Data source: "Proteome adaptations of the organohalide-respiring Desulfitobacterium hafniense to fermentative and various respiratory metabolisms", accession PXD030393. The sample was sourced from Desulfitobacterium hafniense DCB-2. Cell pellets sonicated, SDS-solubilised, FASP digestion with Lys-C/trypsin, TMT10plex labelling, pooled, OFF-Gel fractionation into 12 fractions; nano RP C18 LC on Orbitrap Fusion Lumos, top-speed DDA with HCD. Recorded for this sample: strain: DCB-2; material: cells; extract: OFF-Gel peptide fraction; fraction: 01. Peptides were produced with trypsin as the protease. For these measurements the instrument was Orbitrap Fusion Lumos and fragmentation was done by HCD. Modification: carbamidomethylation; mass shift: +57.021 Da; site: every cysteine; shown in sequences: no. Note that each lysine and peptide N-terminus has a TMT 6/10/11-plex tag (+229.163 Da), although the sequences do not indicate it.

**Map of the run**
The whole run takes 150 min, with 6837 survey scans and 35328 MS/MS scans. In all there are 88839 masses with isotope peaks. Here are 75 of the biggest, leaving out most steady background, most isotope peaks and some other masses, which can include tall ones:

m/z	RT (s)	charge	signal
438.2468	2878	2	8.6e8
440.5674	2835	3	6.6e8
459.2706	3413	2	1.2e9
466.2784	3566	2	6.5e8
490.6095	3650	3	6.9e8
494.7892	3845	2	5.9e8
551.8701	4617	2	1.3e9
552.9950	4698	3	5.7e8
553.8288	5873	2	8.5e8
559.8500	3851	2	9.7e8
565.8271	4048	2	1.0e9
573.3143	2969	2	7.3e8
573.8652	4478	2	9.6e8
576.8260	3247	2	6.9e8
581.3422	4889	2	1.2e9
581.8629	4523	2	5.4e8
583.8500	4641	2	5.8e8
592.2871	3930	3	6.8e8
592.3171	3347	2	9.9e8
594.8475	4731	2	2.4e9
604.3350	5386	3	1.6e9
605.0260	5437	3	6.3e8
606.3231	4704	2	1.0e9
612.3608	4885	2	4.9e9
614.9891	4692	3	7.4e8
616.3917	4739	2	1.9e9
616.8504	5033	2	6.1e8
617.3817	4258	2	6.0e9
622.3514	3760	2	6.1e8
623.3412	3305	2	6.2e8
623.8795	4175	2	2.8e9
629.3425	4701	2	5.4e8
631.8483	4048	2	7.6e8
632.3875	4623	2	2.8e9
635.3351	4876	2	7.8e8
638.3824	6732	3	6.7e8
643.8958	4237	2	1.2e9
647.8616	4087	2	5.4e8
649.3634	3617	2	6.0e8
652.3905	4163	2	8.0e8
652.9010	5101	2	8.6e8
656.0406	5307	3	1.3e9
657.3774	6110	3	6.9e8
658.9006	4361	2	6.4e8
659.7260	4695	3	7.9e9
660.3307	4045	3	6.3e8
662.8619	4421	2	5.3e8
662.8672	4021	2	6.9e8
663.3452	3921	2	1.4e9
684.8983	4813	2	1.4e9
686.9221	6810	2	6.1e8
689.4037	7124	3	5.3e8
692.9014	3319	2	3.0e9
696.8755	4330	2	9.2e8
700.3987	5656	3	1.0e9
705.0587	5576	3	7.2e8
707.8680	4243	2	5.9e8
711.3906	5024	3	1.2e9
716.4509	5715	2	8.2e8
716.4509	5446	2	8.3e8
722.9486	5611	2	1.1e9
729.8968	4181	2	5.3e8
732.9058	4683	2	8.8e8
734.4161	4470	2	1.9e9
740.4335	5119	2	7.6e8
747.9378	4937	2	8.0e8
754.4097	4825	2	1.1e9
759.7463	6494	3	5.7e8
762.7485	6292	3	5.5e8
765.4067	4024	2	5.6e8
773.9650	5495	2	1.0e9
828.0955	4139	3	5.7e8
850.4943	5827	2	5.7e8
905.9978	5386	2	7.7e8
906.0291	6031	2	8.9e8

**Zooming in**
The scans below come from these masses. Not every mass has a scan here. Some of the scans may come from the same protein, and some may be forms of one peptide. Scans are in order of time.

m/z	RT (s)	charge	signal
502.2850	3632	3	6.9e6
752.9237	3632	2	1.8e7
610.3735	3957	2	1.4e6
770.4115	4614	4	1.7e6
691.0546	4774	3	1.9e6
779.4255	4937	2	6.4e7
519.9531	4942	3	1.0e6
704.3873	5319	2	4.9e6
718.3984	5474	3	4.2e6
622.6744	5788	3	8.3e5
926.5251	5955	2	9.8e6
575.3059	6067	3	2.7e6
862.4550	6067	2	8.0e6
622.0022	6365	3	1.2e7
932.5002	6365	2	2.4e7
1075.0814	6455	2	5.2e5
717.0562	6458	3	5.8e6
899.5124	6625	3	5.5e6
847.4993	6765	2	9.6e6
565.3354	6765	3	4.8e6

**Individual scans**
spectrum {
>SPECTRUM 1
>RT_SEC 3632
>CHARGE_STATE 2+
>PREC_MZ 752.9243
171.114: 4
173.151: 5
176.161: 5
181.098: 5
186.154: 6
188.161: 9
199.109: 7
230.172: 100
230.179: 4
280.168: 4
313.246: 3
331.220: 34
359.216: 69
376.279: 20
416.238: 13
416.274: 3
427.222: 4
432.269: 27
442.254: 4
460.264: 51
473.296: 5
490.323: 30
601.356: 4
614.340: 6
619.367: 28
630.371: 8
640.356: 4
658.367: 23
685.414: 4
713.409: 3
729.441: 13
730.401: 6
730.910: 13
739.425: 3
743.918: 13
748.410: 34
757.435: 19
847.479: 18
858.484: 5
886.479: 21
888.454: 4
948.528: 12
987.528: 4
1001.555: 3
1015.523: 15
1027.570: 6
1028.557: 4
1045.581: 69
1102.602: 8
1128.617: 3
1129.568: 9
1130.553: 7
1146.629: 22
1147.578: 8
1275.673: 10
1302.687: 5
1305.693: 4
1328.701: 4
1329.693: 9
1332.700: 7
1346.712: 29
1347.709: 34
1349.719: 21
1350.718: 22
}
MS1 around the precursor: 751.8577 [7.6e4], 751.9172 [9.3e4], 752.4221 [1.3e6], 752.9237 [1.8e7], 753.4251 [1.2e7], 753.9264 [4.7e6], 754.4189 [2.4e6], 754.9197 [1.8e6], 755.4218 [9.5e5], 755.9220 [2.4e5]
Call: ETPTVEENK [99%]
Fragment assignments:
* 230.172 = tag ion
* 359.216 = b1
* 1045.581 = y7
* 460.264 = b2
* 748.410 = y4
* 331.220 = a1
* 490.323 = y2
* 619.367 = y3
* 432.269 = a2
* 658.367 = b4
* 1146.629 = y8
* 886.479 = b6
* 376.279 = y1
* 757.435 = b5
* 847.479 = y5
* 1015.523 = b7
* 729.441 = a5
* 743.918 = precursor-H2O^2
* 948.528 = y6
* 1129.568 = b8
* 630.371 = a4
* 199.109 = int. TP
* 730.401 = y4-H2O
* 1027.570 = y7-H2O
* 473.296 = y2-NH3
* 858.484 = a6
* 181.098 = int. TP-H2O
* 427.222 = int. PTVE
* 640.356 = b4-H2O
* 171.114 = int. TP-CO
* 442.254 = b2-H2O
* 601.356 = y3-H2O
* 987.528 = a7
* 1028.557 = y7-NH3
* 739.425 = b5-H2O
* 1128.617 = y8-H2O

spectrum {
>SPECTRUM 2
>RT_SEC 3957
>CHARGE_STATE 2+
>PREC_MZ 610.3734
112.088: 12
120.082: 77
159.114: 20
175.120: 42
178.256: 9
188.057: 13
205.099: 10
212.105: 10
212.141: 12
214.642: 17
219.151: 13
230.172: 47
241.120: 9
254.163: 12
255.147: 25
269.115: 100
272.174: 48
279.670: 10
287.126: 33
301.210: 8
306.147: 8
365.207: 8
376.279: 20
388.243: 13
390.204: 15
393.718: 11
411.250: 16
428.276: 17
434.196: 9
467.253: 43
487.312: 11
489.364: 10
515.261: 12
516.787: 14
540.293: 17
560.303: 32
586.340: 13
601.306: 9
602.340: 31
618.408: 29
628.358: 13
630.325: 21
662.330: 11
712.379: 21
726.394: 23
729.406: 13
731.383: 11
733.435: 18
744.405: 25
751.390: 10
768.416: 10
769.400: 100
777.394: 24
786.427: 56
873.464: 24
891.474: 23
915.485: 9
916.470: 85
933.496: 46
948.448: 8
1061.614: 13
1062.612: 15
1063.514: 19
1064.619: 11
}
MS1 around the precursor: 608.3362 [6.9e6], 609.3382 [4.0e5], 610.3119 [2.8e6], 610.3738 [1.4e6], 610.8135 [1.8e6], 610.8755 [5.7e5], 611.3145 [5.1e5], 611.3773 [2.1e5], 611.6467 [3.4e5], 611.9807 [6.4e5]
Call: ASVN[Deamidated]EIK [85%]
Fragment assignments:
* 230.172 = tag ion
* 602.340 = b4
* 618.408 = y3
* 376.279 = y1
* 733.435 = y4
* 388.243 = b2
* 731.383 = b5
* 487.312 = b3
* 489.364 = y2
* 301.210 = b1

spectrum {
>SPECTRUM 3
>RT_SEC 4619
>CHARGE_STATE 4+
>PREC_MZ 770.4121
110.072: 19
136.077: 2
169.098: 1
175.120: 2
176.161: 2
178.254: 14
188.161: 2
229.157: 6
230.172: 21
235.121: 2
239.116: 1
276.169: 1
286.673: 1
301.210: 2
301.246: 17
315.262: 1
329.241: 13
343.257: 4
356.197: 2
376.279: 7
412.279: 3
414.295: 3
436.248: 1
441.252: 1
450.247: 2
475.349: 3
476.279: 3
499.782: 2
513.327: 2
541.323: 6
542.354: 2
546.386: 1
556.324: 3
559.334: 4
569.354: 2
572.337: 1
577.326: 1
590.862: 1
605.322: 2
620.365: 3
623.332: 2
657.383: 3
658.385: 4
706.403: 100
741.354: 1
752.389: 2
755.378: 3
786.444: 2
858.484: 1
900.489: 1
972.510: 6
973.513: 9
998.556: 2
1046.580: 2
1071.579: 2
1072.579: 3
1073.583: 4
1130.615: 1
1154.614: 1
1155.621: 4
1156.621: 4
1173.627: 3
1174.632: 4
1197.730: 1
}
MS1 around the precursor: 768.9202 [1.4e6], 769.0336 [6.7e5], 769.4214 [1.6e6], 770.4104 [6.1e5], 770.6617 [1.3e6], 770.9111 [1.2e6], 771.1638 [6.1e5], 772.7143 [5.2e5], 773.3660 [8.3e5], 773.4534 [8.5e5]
Call: RADTPEVLLPEHEQEATEEEAVK [90%]
Fragment assignments:
* 230.172 = tag ion
* 110.072 = imm H
* 376.279 = y1
* 556.324 = b8^2
* 475.349 = y2
* 450.247 = b6^2
* 998.556 = b7
* 499.782 = b7^2
* 286.673 = b3^2
* 546.386 = y3
* 572.337 = b3

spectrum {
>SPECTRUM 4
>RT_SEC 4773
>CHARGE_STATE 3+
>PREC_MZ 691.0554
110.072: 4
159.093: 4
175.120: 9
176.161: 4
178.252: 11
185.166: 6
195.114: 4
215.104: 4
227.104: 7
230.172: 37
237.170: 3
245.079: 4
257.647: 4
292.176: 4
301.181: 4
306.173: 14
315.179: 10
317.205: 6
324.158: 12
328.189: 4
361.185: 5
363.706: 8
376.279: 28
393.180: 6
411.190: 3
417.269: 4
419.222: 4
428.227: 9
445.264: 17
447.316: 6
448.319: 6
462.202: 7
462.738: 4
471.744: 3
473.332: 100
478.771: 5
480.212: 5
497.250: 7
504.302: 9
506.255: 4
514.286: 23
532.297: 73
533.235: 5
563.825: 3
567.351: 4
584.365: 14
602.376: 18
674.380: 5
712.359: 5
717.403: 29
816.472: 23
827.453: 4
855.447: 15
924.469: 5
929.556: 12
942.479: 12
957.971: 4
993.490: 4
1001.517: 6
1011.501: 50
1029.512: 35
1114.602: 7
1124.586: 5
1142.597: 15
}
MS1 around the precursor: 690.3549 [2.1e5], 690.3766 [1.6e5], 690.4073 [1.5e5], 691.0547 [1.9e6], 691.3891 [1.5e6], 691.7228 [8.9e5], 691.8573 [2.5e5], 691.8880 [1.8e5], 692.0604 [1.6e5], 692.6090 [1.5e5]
Call: SQSPPESSIIVDEPK [99%]
Fragment assignments:
* 473.332 = y2
* 532.297 = b3
* 1011.501 = b8-H2O
* 230.172 = tag ion
* 1029.512 = b8
* 717.403 = y4
* 376.279 = y1
* 816.472 = y5
* 514.286 = b3-H2O
* 602.376 = y3
* 445.264 = b2
* 855.447 = b6
* 1142.597 = b9
* 584.365 = y3-H2O
* 324.158 = int. PPE
* 942.479 = b7
* 929.556 = y6
* 504.302 = a3
* 1114.602 = a9
* 227.104 = int. PE
* 317.205 = b1
* 1001.517 = a8
* 924.469 = b7-H2O
* 1124.586 = b9-H2O
* 215.104 = int. VD
* 245.079 = int. DE
* 328.189 = int. IVD
* 417.269 = a2
* 195.114 = int. PP
* 827.453 = a6
* 411.190 = int. SPPE
* 237.170 = y2^2

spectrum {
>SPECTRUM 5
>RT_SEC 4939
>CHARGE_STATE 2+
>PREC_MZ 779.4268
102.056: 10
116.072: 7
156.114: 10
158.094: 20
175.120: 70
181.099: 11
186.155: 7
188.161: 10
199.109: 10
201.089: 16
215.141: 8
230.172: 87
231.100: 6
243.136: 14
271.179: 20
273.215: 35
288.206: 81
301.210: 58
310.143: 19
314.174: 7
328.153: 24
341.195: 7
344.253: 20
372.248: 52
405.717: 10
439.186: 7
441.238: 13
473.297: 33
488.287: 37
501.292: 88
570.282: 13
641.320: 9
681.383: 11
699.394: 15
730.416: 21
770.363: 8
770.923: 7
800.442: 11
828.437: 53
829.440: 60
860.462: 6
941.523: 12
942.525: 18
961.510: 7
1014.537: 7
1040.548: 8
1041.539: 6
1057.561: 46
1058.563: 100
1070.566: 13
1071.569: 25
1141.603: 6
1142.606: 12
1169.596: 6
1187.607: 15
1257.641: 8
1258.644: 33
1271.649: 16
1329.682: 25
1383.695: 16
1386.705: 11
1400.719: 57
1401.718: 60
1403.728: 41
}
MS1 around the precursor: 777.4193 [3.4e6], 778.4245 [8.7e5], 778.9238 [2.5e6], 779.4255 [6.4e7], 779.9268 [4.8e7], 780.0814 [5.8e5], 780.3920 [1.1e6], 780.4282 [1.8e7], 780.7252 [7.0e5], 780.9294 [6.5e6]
Call: AAEPTELEAELR [99%]
Fragment assignments:
* 501.292 = b3
* 230.172 = tag ion
* 288.206 = y2
* 175.120 = y1
* 301.210 = b1
* 828.437 = b6
* 372.248 = b2
* 1057.561 = y9
* 488.287 = y4
* 273.215 = a1
* 473.297 = a3
* 328.153 = int. EPT
* 730.416 = y6
* 158.094 = y1-NH3
* 344.253 = a2
* 271.179 = y2-NH3
* 310.143 = int. EPT-H2O
* 201.089 = int. AE
* 699.394 = b5
* 243.136 = int. EL
* 441.238 = int. PTEL
* 570.282 = int. PTELE
* 1070.566 = b8
* 941.523 = b7
* 681.383 = b5-H2O
* 800.442 = a6
* 181.099 = int. PT-H2O
* 102.056 = imm E
* 199.109 = int. PT
* 641.320 = int. PTELEA
* 215.141 = int. EL-CO
* 1257.641 = y11
* 314.174 = int. LEA
* 231.100 = int. TE
* 1141.603 = b9

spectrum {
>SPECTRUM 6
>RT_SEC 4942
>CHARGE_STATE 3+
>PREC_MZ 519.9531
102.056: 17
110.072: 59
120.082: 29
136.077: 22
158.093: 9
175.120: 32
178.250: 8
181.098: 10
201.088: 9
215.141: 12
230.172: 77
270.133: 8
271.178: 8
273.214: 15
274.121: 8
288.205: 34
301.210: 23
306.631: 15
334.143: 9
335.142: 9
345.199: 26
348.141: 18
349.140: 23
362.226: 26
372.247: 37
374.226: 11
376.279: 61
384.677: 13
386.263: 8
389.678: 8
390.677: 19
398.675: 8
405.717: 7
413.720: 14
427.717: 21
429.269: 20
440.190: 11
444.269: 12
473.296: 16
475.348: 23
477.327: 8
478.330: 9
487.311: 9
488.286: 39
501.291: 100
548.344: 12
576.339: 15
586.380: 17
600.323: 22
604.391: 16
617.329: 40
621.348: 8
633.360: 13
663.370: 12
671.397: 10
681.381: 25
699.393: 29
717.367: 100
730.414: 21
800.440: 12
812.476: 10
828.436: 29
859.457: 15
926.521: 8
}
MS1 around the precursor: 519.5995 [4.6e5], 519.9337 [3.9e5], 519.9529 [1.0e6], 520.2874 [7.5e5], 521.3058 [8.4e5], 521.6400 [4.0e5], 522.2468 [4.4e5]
The same neutral mass as scan 5, in a different charge state and at about the same time. The peaks in common include that scan's b2, b3, b5, b6, y1, y2, y4 and y6.
Call: AAEPTELEAELR [99%]
Fragment assignments:
* 501.291 = b3
* 230.172 = tag ion
* 617.329 = y5
* 488.286 = y4
* 372.247 = b2
* 288.205 = y2
* 175.120 = y1
* 699.393 = b5
* 828.436 = b6
* 681.381 = b5-H2O
* 301.210 = b1
* 730.414 = y6
* 102.056 = imm E
* 473.296 = a3
* 859.457 = y7
* 273.214 = a1
* 800.440 = a6
* 671.397 = a5
* 158.093 = y1-NH3
* 271.178 = y2-NH3

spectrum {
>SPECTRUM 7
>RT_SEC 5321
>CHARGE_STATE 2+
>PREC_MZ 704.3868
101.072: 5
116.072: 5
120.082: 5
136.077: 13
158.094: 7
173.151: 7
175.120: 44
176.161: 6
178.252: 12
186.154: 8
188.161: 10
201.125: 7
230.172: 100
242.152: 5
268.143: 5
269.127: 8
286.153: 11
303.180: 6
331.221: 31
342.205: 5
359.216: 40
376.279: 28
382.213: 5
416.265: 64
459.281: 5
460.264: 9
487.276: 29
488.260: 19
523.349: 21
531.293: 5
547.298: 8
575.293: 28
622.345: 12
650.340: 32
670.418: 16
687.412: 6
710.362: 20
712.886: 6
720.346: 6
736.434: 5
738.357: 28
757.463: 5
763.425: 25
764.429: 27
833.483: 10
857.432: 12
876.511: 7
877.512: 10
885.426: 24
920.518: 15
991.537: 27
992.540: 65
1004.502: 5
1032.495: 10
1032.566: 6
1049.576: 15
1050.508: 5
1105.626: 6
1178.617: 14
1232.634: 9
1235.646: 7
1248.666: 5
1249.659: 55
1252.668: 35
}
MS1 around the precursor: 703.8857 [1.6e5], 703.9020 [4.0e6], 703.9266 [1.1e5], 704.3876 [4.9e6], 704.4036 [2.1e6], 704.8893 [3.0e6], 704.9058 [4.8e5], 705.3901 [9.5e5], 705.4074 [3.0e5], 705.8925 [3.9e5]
Call: EESYFFK [99%]
Fragment assignments:
* 230.172 = tag ion
* 359.216 = b1
* 331.221 = a1
* 575.293 = b3
* 738.357 = b4
* 376.279 = y1
* 885.426 = b5
* 523.349 = y2
* 710.362 = a4
* 488.260 = b2
* 670.418 = y3
* 920.518 = y5
* 136.077 = imm Y
* 857.432 = a5
* 1032.495 = b6
* 833.483 = y4
* 460.264 = a2
* 547.298 = a3
* 720.346 = b4-H2O
* 120.082 = imm F
* 1004.502 = a6
Probably mixed in: EQYLLDLQR (2+), giving y1 175.120, y2 303.180, y3 416.265, b2 487.276, y4 531.293, b3 650.340, y6 757.463, b4 763.425, b5 876.511, b6 991.537

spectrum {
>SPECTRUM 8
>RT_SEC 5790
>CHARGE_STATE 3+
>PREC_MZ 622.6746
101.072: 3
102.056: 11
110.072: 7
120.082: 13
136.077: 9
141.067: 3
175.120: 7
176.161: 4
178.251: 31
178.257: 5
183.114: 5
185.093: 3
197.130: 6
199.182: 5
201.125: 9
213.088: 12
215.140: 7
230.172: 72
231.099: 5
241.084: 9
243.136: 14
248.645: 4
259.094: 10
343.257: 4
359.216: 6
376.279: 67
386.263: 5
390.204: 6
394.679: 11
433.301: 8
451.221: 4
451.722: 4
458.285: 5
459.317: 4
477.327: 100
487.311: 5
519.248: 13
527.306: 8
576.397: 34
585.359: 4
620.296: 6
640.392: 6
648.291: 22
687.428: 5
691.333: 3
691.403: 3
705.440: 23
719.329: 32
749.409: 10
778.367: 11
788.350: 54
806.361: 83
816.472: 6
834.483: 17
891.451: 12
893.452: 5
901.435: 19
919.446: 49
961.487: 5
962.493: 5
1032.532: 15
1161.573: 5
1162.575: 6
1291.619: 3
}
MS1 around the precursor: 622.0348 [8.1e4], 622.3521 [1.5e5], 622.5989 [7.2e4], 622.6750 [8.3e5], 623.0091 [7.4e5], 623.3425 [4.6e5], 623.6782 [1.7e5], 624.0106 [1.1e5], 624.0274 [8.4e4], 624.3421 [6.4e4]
Call: CEEASLLEEVTK [99%]
Fragment assignments:
* 477.327 = y2
* 806.361 = b5
* 230.172 = tag ion
* 376.279 = y1
* 788.350 = b5-H2O
* 919.446 = b6
* 576.397 = y3
* 719.329 = b4
* 705.440 = y4
* 648.291 = b3
* 901.435 = b6-H2O
* 834.483 = y5
* 1032.532 = b7
* 243.136 = int. LE
* 519.248 = b2
* 891.451 = a6
* 778.367 = a5
* 102.056 = imm E
* 259.094 = int. EE
* 241.084 = int. EE-H2O
* 201.125 = int. SL
* 215.140 = int. LE-CO
* 390.204 = b1
* 816.472 = y5-H2O
* 1162.575 = b8 13C
* 620.296 = a3
* 687.428 = y4-H2O
* 231.099 = int. EE-CO
* 1161.573 = b8
* 183.114 = int. SL-H2O
* 459.317 = y2-H2O
* 691.333 = a4

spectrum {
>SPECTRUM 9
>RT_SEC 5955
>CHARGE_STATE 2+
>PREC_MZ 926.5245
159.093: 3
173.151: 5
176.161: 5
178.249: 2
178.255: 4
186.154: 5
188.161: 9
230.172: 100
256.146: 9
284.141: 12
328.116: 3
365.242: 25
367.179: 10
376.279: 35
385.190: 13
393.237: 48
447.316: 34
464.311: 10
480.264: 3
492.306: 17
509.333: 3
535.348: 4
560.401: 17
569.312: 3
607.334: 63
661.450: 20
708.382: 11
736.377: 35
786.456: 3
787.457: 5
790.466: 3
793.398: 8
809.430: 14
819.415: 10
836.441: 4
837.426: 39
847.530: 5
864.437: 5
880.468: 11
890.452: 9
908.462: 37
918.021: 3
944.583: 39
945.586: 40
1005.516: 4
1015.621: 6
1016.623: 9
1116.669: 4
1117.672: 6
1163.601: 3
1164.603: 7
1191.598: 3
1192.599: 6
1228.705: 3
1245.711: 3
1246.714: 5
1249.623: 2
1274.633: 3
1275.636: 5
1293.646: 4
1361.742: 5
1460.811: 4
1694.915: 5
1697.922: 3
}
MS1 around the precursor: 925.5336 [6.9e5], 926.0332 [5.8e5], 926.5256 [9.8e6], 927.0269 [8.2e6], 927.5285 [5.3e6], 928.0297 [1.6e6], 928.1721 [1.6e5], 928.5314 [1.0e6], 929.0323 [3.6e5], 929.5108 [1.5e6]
Call: YVDETAPWTLAK [99%]
Fragment assignments:
* 230.172 = tag ion
* 607.334 = b3
* 393.237 = b1
* 945.586 = y6 13C
* 837.426 = b5
* 944.583 = y6
* 908.462 = b6
* 736.377 = b4
* 376.279 = y1
* 447.316 = y2
* 365.242 = a1
* 661.450 = y4
* 560.401 = y3
* 492.306 = b2
* 809.430 = a5
* 385.190 = int. PWT
* 284.141 = int. PW
* 708.382 = a4
* 880.468 = a6
* 367.179 = int. PWT-H2O
* 464.311 = a2
* 819.415 = b5-H2O
* 890.452 = b6-H2O
* 256.146 = int. PW-CO
* 1015.621 = y7
* 847.530 = y5
* 1005.516 = b7
* 1116.669 = y8
* 159.093 = imm W
* 1191.598 = b8
* 1245.711 = y9
* 1163.601 = a8
* 569.312 = int. PWTLA
* 1274.633 = b9-H2O

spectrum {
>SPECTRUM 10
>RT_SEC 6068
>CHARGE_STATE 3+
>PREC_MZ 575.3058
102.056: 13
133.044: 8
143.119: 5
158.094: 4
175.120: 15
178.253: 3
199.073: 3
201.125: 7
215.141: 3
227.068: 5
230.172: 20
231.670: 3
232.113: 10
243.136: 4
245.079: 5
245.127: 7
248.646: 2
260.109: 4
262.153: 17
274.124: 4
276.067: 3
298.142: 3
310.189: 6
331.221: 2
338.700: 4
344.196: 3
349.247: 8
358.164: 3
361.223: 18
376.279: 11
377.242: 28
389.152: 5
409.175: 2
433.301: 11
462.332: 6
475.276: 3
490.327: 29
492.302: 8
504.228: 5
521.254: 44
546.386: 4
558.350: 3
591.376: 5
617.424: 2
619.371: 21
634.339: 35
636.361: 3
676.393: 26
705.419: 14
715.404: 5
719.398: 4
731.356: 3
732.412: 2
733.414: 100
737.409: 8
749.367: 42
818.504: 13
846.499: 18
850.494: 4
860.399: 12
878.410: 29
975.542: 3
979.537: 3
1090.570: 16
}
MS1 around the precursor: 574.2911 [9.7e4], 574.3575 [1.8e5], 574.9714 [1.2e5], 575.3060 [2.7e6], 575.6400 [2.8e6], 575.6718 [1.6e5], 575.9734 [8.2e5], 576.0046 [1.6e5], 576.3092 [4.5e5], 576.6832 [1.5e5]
Call: FIEGGLEDLCVSR [99%]
Fragment assignments:
* 733.414 = b5
* 521.254 = y4
* 749.367 = y6
* 634.339 = y5
* 878.410 = y7
* 490.327 = b2
* 377.242 = b1
* 676.393 = b4
* 619.371 = b3
* 230.172 = tag ion
* 361.223 = y3
* 846.499 = b6
* 262.153 = y2
* 1090.570 = b8
* 175.120 = y1
* 705.419 = a5
* 818.504 = a6
* 102.056 = imm E
* 860.399 = y7-H2O
* 232.113 = int. CV-CO
* 133.044 = imm C(cam)
* 349.247 = a1
* 245.127 = y2-NH3
* 462.332 = a2
* 389.152 = int. DLC
* 715.404 = b5-H2O
* 245.079 = int. ED
* 504.228 = y4-NH3
* 227.068 = int. ED-H2O
* 591.376 = a3
* 243.136 = int. IE
* 274.124 = int. LC
* 260.109 = int. CV
* 158.094 = y1-NH3
* 975.542 = b7
* 358.164 = int. LED
* 215.141 = int. IE-CO
* 731.356 = y6-H2O
* 344.196 = y3-NH3

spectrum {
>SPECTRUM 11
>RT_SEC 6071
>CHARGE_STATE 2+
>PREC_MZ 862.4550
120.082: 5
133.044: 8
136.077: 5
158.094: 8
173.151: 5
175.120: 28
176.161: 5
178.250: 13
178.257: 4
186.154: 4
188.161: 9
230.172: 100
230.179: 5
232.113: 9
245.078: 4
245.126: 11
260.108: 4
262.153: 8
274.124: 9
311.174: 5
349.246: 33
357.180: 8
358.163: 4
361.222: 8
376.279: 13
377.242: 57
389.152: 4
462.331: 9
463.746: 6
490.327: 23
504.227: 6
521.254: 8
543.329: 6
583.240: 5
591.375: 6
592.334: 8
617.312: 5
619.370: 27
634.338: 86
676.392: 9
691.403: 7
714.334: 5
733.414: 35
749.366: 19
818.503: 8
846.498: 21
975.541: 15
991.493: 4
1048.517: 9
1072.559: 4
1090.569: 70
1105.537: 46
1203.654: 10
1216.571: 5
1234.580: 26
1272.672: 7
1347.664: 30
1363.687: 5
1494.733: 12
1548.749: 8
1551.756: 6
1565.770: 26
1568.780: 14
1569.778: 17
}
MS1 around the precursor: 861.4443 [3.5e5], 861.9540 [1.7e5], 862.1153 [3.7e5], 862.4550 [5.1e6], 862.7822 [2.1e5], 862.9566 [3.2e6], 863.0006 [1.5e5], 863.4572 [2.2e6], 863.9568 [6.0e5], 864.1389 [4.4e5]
The same neutral mass as scan 10, in a different charge state and at about the same time. Recurring here: that scan's b7, b8, y1, y2, y3, y4, y5 and y6.
Call: FIEGGLEDLCVSR [99%]
Fragment assignments:
* 230.172 = tag ion
* 634.338 = y5
* 1090.569 = b8
* 377.242 = b1
* 1105.537 = y10
* 733.414 = b5
* 349.246 = a1
* 1347.664 = y12
* 175.120 = y1
* 619.370 = b3
* 1234.580 = y11
* 490.327 = b2
* 846.498 = b6
* 749.366 = y6
* 975.541 = b7
* 245.126 = y2-NH3
* 1203.654 = b9
* 274.124 = int. LC
* 232.113 = int. CV-CO
* 676.392 = b4
* 462.331 = a2
* 1048.517 = y9
* 158.094 = y1-NH3
* 818.503 = a6
* 521.254 = y4
* 357.180 = int. IEGG
* 133.044 = imm C(cam)
* 262.153 = y2
* 361.222 = y3
* 591.375 = a3
* 504.227 = y4-NH3
* 1216.571 = y11-H2O
* 1363.687 = b10
* 120.082 = imm F
* 617.312 = y5-NH3
* 389.152 = int. DLC
* 358.163 = int. LED
* 991.493 = y8
* 260.108 = int. CV
* 1072.559 = b8-H2O
* 245.078 = int. ED

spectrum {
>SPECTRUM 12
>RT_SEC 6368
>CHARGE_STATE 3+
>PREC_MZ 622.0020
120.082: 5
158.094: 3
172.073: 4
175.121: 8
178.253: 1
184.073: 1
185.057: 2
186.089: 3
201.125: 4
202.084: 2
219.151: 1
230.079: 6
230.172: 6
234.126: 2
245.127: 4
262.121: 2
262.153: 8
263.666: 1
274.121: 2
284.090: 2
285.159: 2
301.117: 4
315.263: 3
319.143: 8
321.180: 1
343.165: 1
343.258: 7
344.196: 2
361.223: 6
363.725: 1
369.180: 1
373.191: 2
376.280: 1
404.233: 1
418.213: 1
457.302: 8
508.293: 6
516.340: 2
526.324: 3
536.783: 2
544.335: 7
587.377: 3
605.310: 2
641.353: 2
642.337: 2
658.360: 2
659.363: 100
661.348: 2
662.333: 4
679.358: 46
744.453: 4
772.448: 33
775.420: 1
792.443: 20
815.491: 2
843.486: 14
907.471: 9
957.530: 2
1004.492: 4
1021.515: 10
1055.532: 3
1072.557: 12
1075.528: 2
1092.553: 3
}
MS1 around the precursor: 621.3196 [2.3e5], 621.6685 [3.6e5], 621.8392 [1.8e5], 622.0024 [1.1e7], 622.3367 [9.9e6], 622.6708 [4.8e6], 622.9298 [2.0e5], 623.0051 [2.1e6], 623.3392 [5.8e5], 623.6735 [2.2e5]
Call: LNSDLANDLGNFVSR [99%]
Fragment assignments:
* 659.363 = b4
* 679.358 = y6
* 772.448 = b5
* 792.443 = y7
* 843.486 = b6
* 1072.557 = b8
* 1021.515 = y9
* 907.471 = y8
* 175.121 = y1
* 457.302 = b2
* 262.153 = y2
* 319.143 = int. GNF
* 343.258 = b1
* 544.335 = b3
* 230.172 = tag ion
* 508.293 = y4
* 230.079 = int. ND
* 361.223 = y3
* 120.082 = imm F
* 744.453 = a5
* 245.127 = y2-NH3
* 172.073 = int. GN
* 1004.492 = y9-NH3
* 662.333 = y6-NH3
* 301.117 = int. AND
* 526.324 = b3-H2O
* 186.089 = int. AN
* 315.263 = a1
* 1055.532 = b8-NH3
* 1092.553 = y10
* 158.094 = y1-NH3
* 202.084 = int. NS
* 957.530 = b7
* 815.491 = a6
* 605.310 = y5-NH3
* 344.196 = y3-NH3
* 234.126 = int. NF-CO
* 262.121 = int. NF
* 516.340 = a3
* 1075.528 = y10-NH3
* 641.353 = b4-H2O
* 642.337 = b4-NH3
* 285.159 = int. LGN
* 661.348 = y6-H2O
* 184.073 = int. NS-H2O
* 775.420 = y7-NH3
* 418.213 = int. GNFV
* 343.165 = int. NDL

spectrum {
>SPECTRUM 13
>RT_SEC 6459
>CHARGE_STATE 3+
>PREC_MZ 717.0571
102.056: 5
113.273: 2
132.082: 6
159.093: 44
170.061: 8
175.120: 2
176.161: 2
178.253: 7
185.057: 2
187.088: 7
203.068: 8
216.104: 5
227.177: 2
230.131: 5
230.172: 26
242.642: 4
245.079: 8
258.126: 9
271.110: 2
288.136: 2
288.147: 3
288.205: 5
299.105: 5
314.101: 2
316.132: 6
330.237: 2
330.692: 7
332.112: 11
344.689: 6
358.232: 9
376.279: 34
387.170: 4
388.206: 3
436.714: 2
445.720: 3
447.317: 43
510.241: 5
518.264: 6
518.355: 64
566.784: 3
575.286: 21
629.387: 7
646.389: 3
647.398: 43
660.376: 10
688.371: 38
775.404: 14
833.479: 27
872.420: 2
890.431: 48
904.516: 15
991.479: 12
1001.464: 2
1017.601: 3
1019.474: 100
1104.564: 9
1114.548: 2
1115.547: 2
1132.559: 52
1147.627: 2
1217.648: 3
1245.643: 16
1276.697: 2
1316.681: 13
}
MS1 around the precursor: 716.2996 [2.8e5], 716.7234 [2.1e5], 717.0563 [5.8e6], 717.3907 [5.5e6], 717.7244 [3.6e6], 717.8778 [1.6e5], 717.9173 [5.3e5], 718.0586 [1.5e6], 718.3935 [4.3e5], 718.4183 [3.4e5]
Call: QCGISDELLAWEAAK [99%]
Fragment assignments:
* 1019.474 = b7
* 518.355 = y3
* 1132.559 = b8
* 890.431 = b6
* 159.093 = imm W
* 447.317 = y2
* 647.398 = y4
* 688.371 = b4
* 376.279 = y1
* 833.479 = y5
* 230.172 = tag ion
* 575.286 = b3
* 1245.643 = b9
* 904.516 = y6
* 775.404 = b5
* 1316.681 = b10
* 991.479 = a7
* 332.112 = int. SDE
* 660.376 = a4
* 1104.564 = a8
* 358.232 = b1
* 258.126 = int. AW
* 245.079 = int. DE
* 203.068 = int. SD
* 629.387 = y4-H2O
* 518.264 = b2
* 316.132 = int. WE
* 230.131 = int. AW-CO
* 102.056 = imm E
* 387.170 = int. AWE
* 1217.648 = a9
* 1017.601 = y7
* 185.057 = int. SD-H2O
* 1115.547 = b8-H2O 13C
* 314.101 = int. SDE-H2O
* 1114.548 = b8-H2O
* 1001.464 = b7-H2O
* 330.237 = a1
* 872.420 = b6-H2O
* 288.136 = int. WE-CO
* 227.177 = int. LL

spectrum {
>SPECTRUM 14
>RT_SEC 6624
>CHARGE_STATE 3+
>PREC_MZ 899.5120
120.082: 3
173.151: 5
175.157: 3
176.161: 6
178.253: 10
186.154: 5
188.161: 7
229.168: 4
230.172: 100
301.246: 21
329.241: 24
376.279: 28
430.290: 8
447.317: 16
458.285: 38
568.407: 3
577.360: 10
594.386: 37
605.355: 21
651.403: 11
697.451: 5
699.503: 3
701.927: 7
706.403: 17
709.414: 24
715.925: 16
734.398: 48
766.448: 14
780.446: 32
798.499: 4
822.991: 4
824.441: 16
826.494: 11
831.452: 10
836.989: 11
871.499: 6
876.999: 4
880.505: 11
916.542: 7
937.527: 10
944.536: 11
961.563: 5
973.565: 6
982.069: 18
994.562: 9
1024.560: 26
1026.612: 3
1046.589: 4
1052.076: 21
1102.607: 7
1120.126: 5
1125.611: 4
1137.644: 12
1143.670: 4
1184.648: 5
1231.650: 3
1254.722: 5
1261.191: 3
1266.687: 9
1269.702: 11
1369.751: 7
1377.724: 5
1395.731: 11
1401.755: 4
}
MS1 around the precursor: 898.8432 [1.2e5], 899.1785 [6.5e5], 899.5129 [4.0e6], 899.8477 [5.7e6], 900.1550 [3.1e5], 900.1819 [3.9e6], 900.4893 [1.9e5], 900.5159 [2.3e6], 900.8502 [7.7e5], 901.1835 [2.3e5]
Call: VEFEPIKEEISIDDFAK [99%]
Fragment assignments:
* 230.172 = tag ion
* 734.398 = b4
* 458.285 = b2
* 594.386 = y3
* 780.446 = b9^2
* 376.279 = y1
* 1024.560 = y7
* 709.414 = y4
* 329.241 = b1
* 605.355 = b3
* 301.246 = a1
* 1052.076 = b14^2
* 982.069 = y13^2
* 706.403 = a4
* 824.441 = y5
* 447.317 = y2
* 715.925 = b8^2
* 1137.644 = y8
* 944.536 = b6
* 651.403 = b7^2
* 880.505 = b11^2
* 1395.731 = y10
* 836.989 = b10^2
* 826.494 = int. PIKEE
* 937.527 = y6
* 577.360 = a3
* 831.452 = b5
* 1266.687 = y9
* 994.562 = b13^2
* 430.290 = a2
* 916.542 = a6
* 871.499 = b11-H2O^2
* 973.565 = y13-NH3^2
* 697.451 = int. EPIK
* 1184.648 = y16^2
* 1377.724 = y10-H2O
* 1120.126 = y15^2
* 876.999 = y11^2
* 1125.611 = b15^2
* 1046.589 = y14^2
* 568.407 = int. PIK
* 120.082 = imm F

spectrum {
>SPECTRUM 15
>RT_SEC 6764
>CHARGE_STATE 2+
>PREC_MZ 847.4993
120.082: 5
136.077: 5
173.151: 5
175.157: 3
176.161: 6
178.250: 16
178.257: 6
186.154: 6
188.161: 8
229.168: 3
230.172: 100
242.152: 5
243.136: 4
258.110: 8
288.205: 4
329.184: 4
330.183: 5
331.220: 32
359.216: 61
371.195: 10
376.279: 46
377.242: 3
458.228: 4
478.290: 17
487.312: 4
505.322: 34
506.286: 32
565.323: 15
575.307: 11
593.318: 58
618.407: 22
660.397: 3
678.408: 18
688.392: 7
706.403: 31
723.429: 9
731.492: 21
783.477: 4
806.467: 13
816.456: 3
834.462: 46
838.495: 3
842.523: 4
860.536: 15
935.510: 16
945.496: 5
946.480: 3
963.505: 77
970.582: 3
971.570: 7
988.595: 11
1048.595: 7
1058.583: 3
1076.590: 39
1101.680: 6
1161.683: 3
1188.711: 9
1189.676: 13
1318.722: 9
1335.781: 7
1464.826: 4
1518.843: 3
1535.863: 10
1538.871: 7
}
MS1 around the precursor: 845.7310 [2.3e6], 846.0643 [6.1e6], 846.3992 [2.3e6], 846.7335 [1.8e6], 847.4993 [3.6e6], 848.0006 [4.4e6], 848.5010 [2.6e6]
Call: EFSLQELIEK [99%]
Fragment assignments:
* 230.172 = tag ion
* 963.505 = b6
* 359.216 = b1
* 593.318 = b3
* 376.279 = y1
* 834.462 = b5
* 1076.590 = b7
* 505.322 = y2
* 331.220 = a1
* 506.286 = b2
* 706.403 = b4
* 618.407 = y3
* 731.492 = y4
* 678.408 = a4
* 478.290 = a2
* 935.510 = a6
* 565.323 = a3
* 860.536 = y5
* 806.467 = a5
* 1189.676 = b8
* 575.307 = b3-H2O
* 988.595 = y6
* 371.195 = int. LQE
* 1318.722 = b9
* 1188.711 = y8
* 258.110 = int. QE
* 688.392 = b4-H2O
* 1048.595 = a7
* 1335.781 = y9
* 971.570 = y6-NH3
* 1101.680 = y7
* 242.152 = int. LQ
* 120.082 = imm F
* 945.496 = b6-H2O
* 329.184 = int. SLQ
* 458.228 = int. SLQE
* 487.312 = y2-H2O
* 842.523 = y5-H2O
* 243.136 = int. EL
* 946.480 = b6-NH3
* 1161.683 = a8
* 816.456 = b5-H2O
* 1058.583 = b7-H2O
* 970.582 = y6-H2O
* 838.495 = precursor-H2O^2

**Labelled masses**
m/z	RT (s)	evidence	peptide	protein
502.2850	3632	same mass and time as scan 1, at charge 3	ETPTVEENK	metG
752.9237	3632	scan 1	ETPTVEENK	metG
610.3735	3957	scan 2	ASVN[Deamidated]EIK	metG
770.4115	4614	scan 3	RADTPEVLLPEHEQEATEEEAVK	Uncharacterized protein (B8G024)
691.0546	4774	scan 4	SQSPPESSIIVDEPK	Uncharacterized protein (B8G024)
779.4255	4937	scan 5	AAEPTELEAELR	metG
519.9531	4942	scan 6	AAEPTELEAELR	metG
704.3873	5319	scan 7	EESYFFK	metG
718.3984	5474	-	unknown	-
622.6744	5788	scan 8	CEEASLLEEVTK	Uncharacterized protein (B8G024)
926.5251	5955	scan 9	YVDETAPWTLAK	metG
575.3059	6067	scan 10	FIEGGLEDLCVSR	metG
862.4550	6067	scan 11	FIEGGLEDLCVSR	metG
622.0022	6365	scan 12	LNSDLANDLGNFVSR	metG
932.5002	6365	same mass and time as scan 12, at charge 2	LNSDLANDLGNFVSR	metG
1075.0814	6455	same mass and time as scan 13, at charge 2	QCGISDELLAWEAAK	metG
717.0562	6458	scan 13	QCGISDELLAWEAAK	metG
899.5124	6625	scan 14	VEFEPIKEEISIDDFAK	metG
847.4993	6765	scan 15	EFSLQELIEK	Uncharacterized protein (B8G024)
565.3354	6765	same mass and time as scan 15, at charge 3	EFSLQELIEK	Uncharacterized protein (B8G024)

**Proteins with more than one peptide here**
- Scans 1, 2, 5, 6, 7, 9, 10, 11, 12, 13 and 14: 9 peptides of Methionine--tRNA ligase (metG, B8FY31). These scans cover residues 156-162, 193-205, 343-357, 373-384, 420-431, 471-485 and 518-550 of its 647 residues.
- Scans 3, 4, 8 and 15: 4 peptides of Uncharacterized protein (Dhaf_3062, B8G024). These scans cover residues 86-100, 144-166, 192-203 and 237-246 of its 337 residues.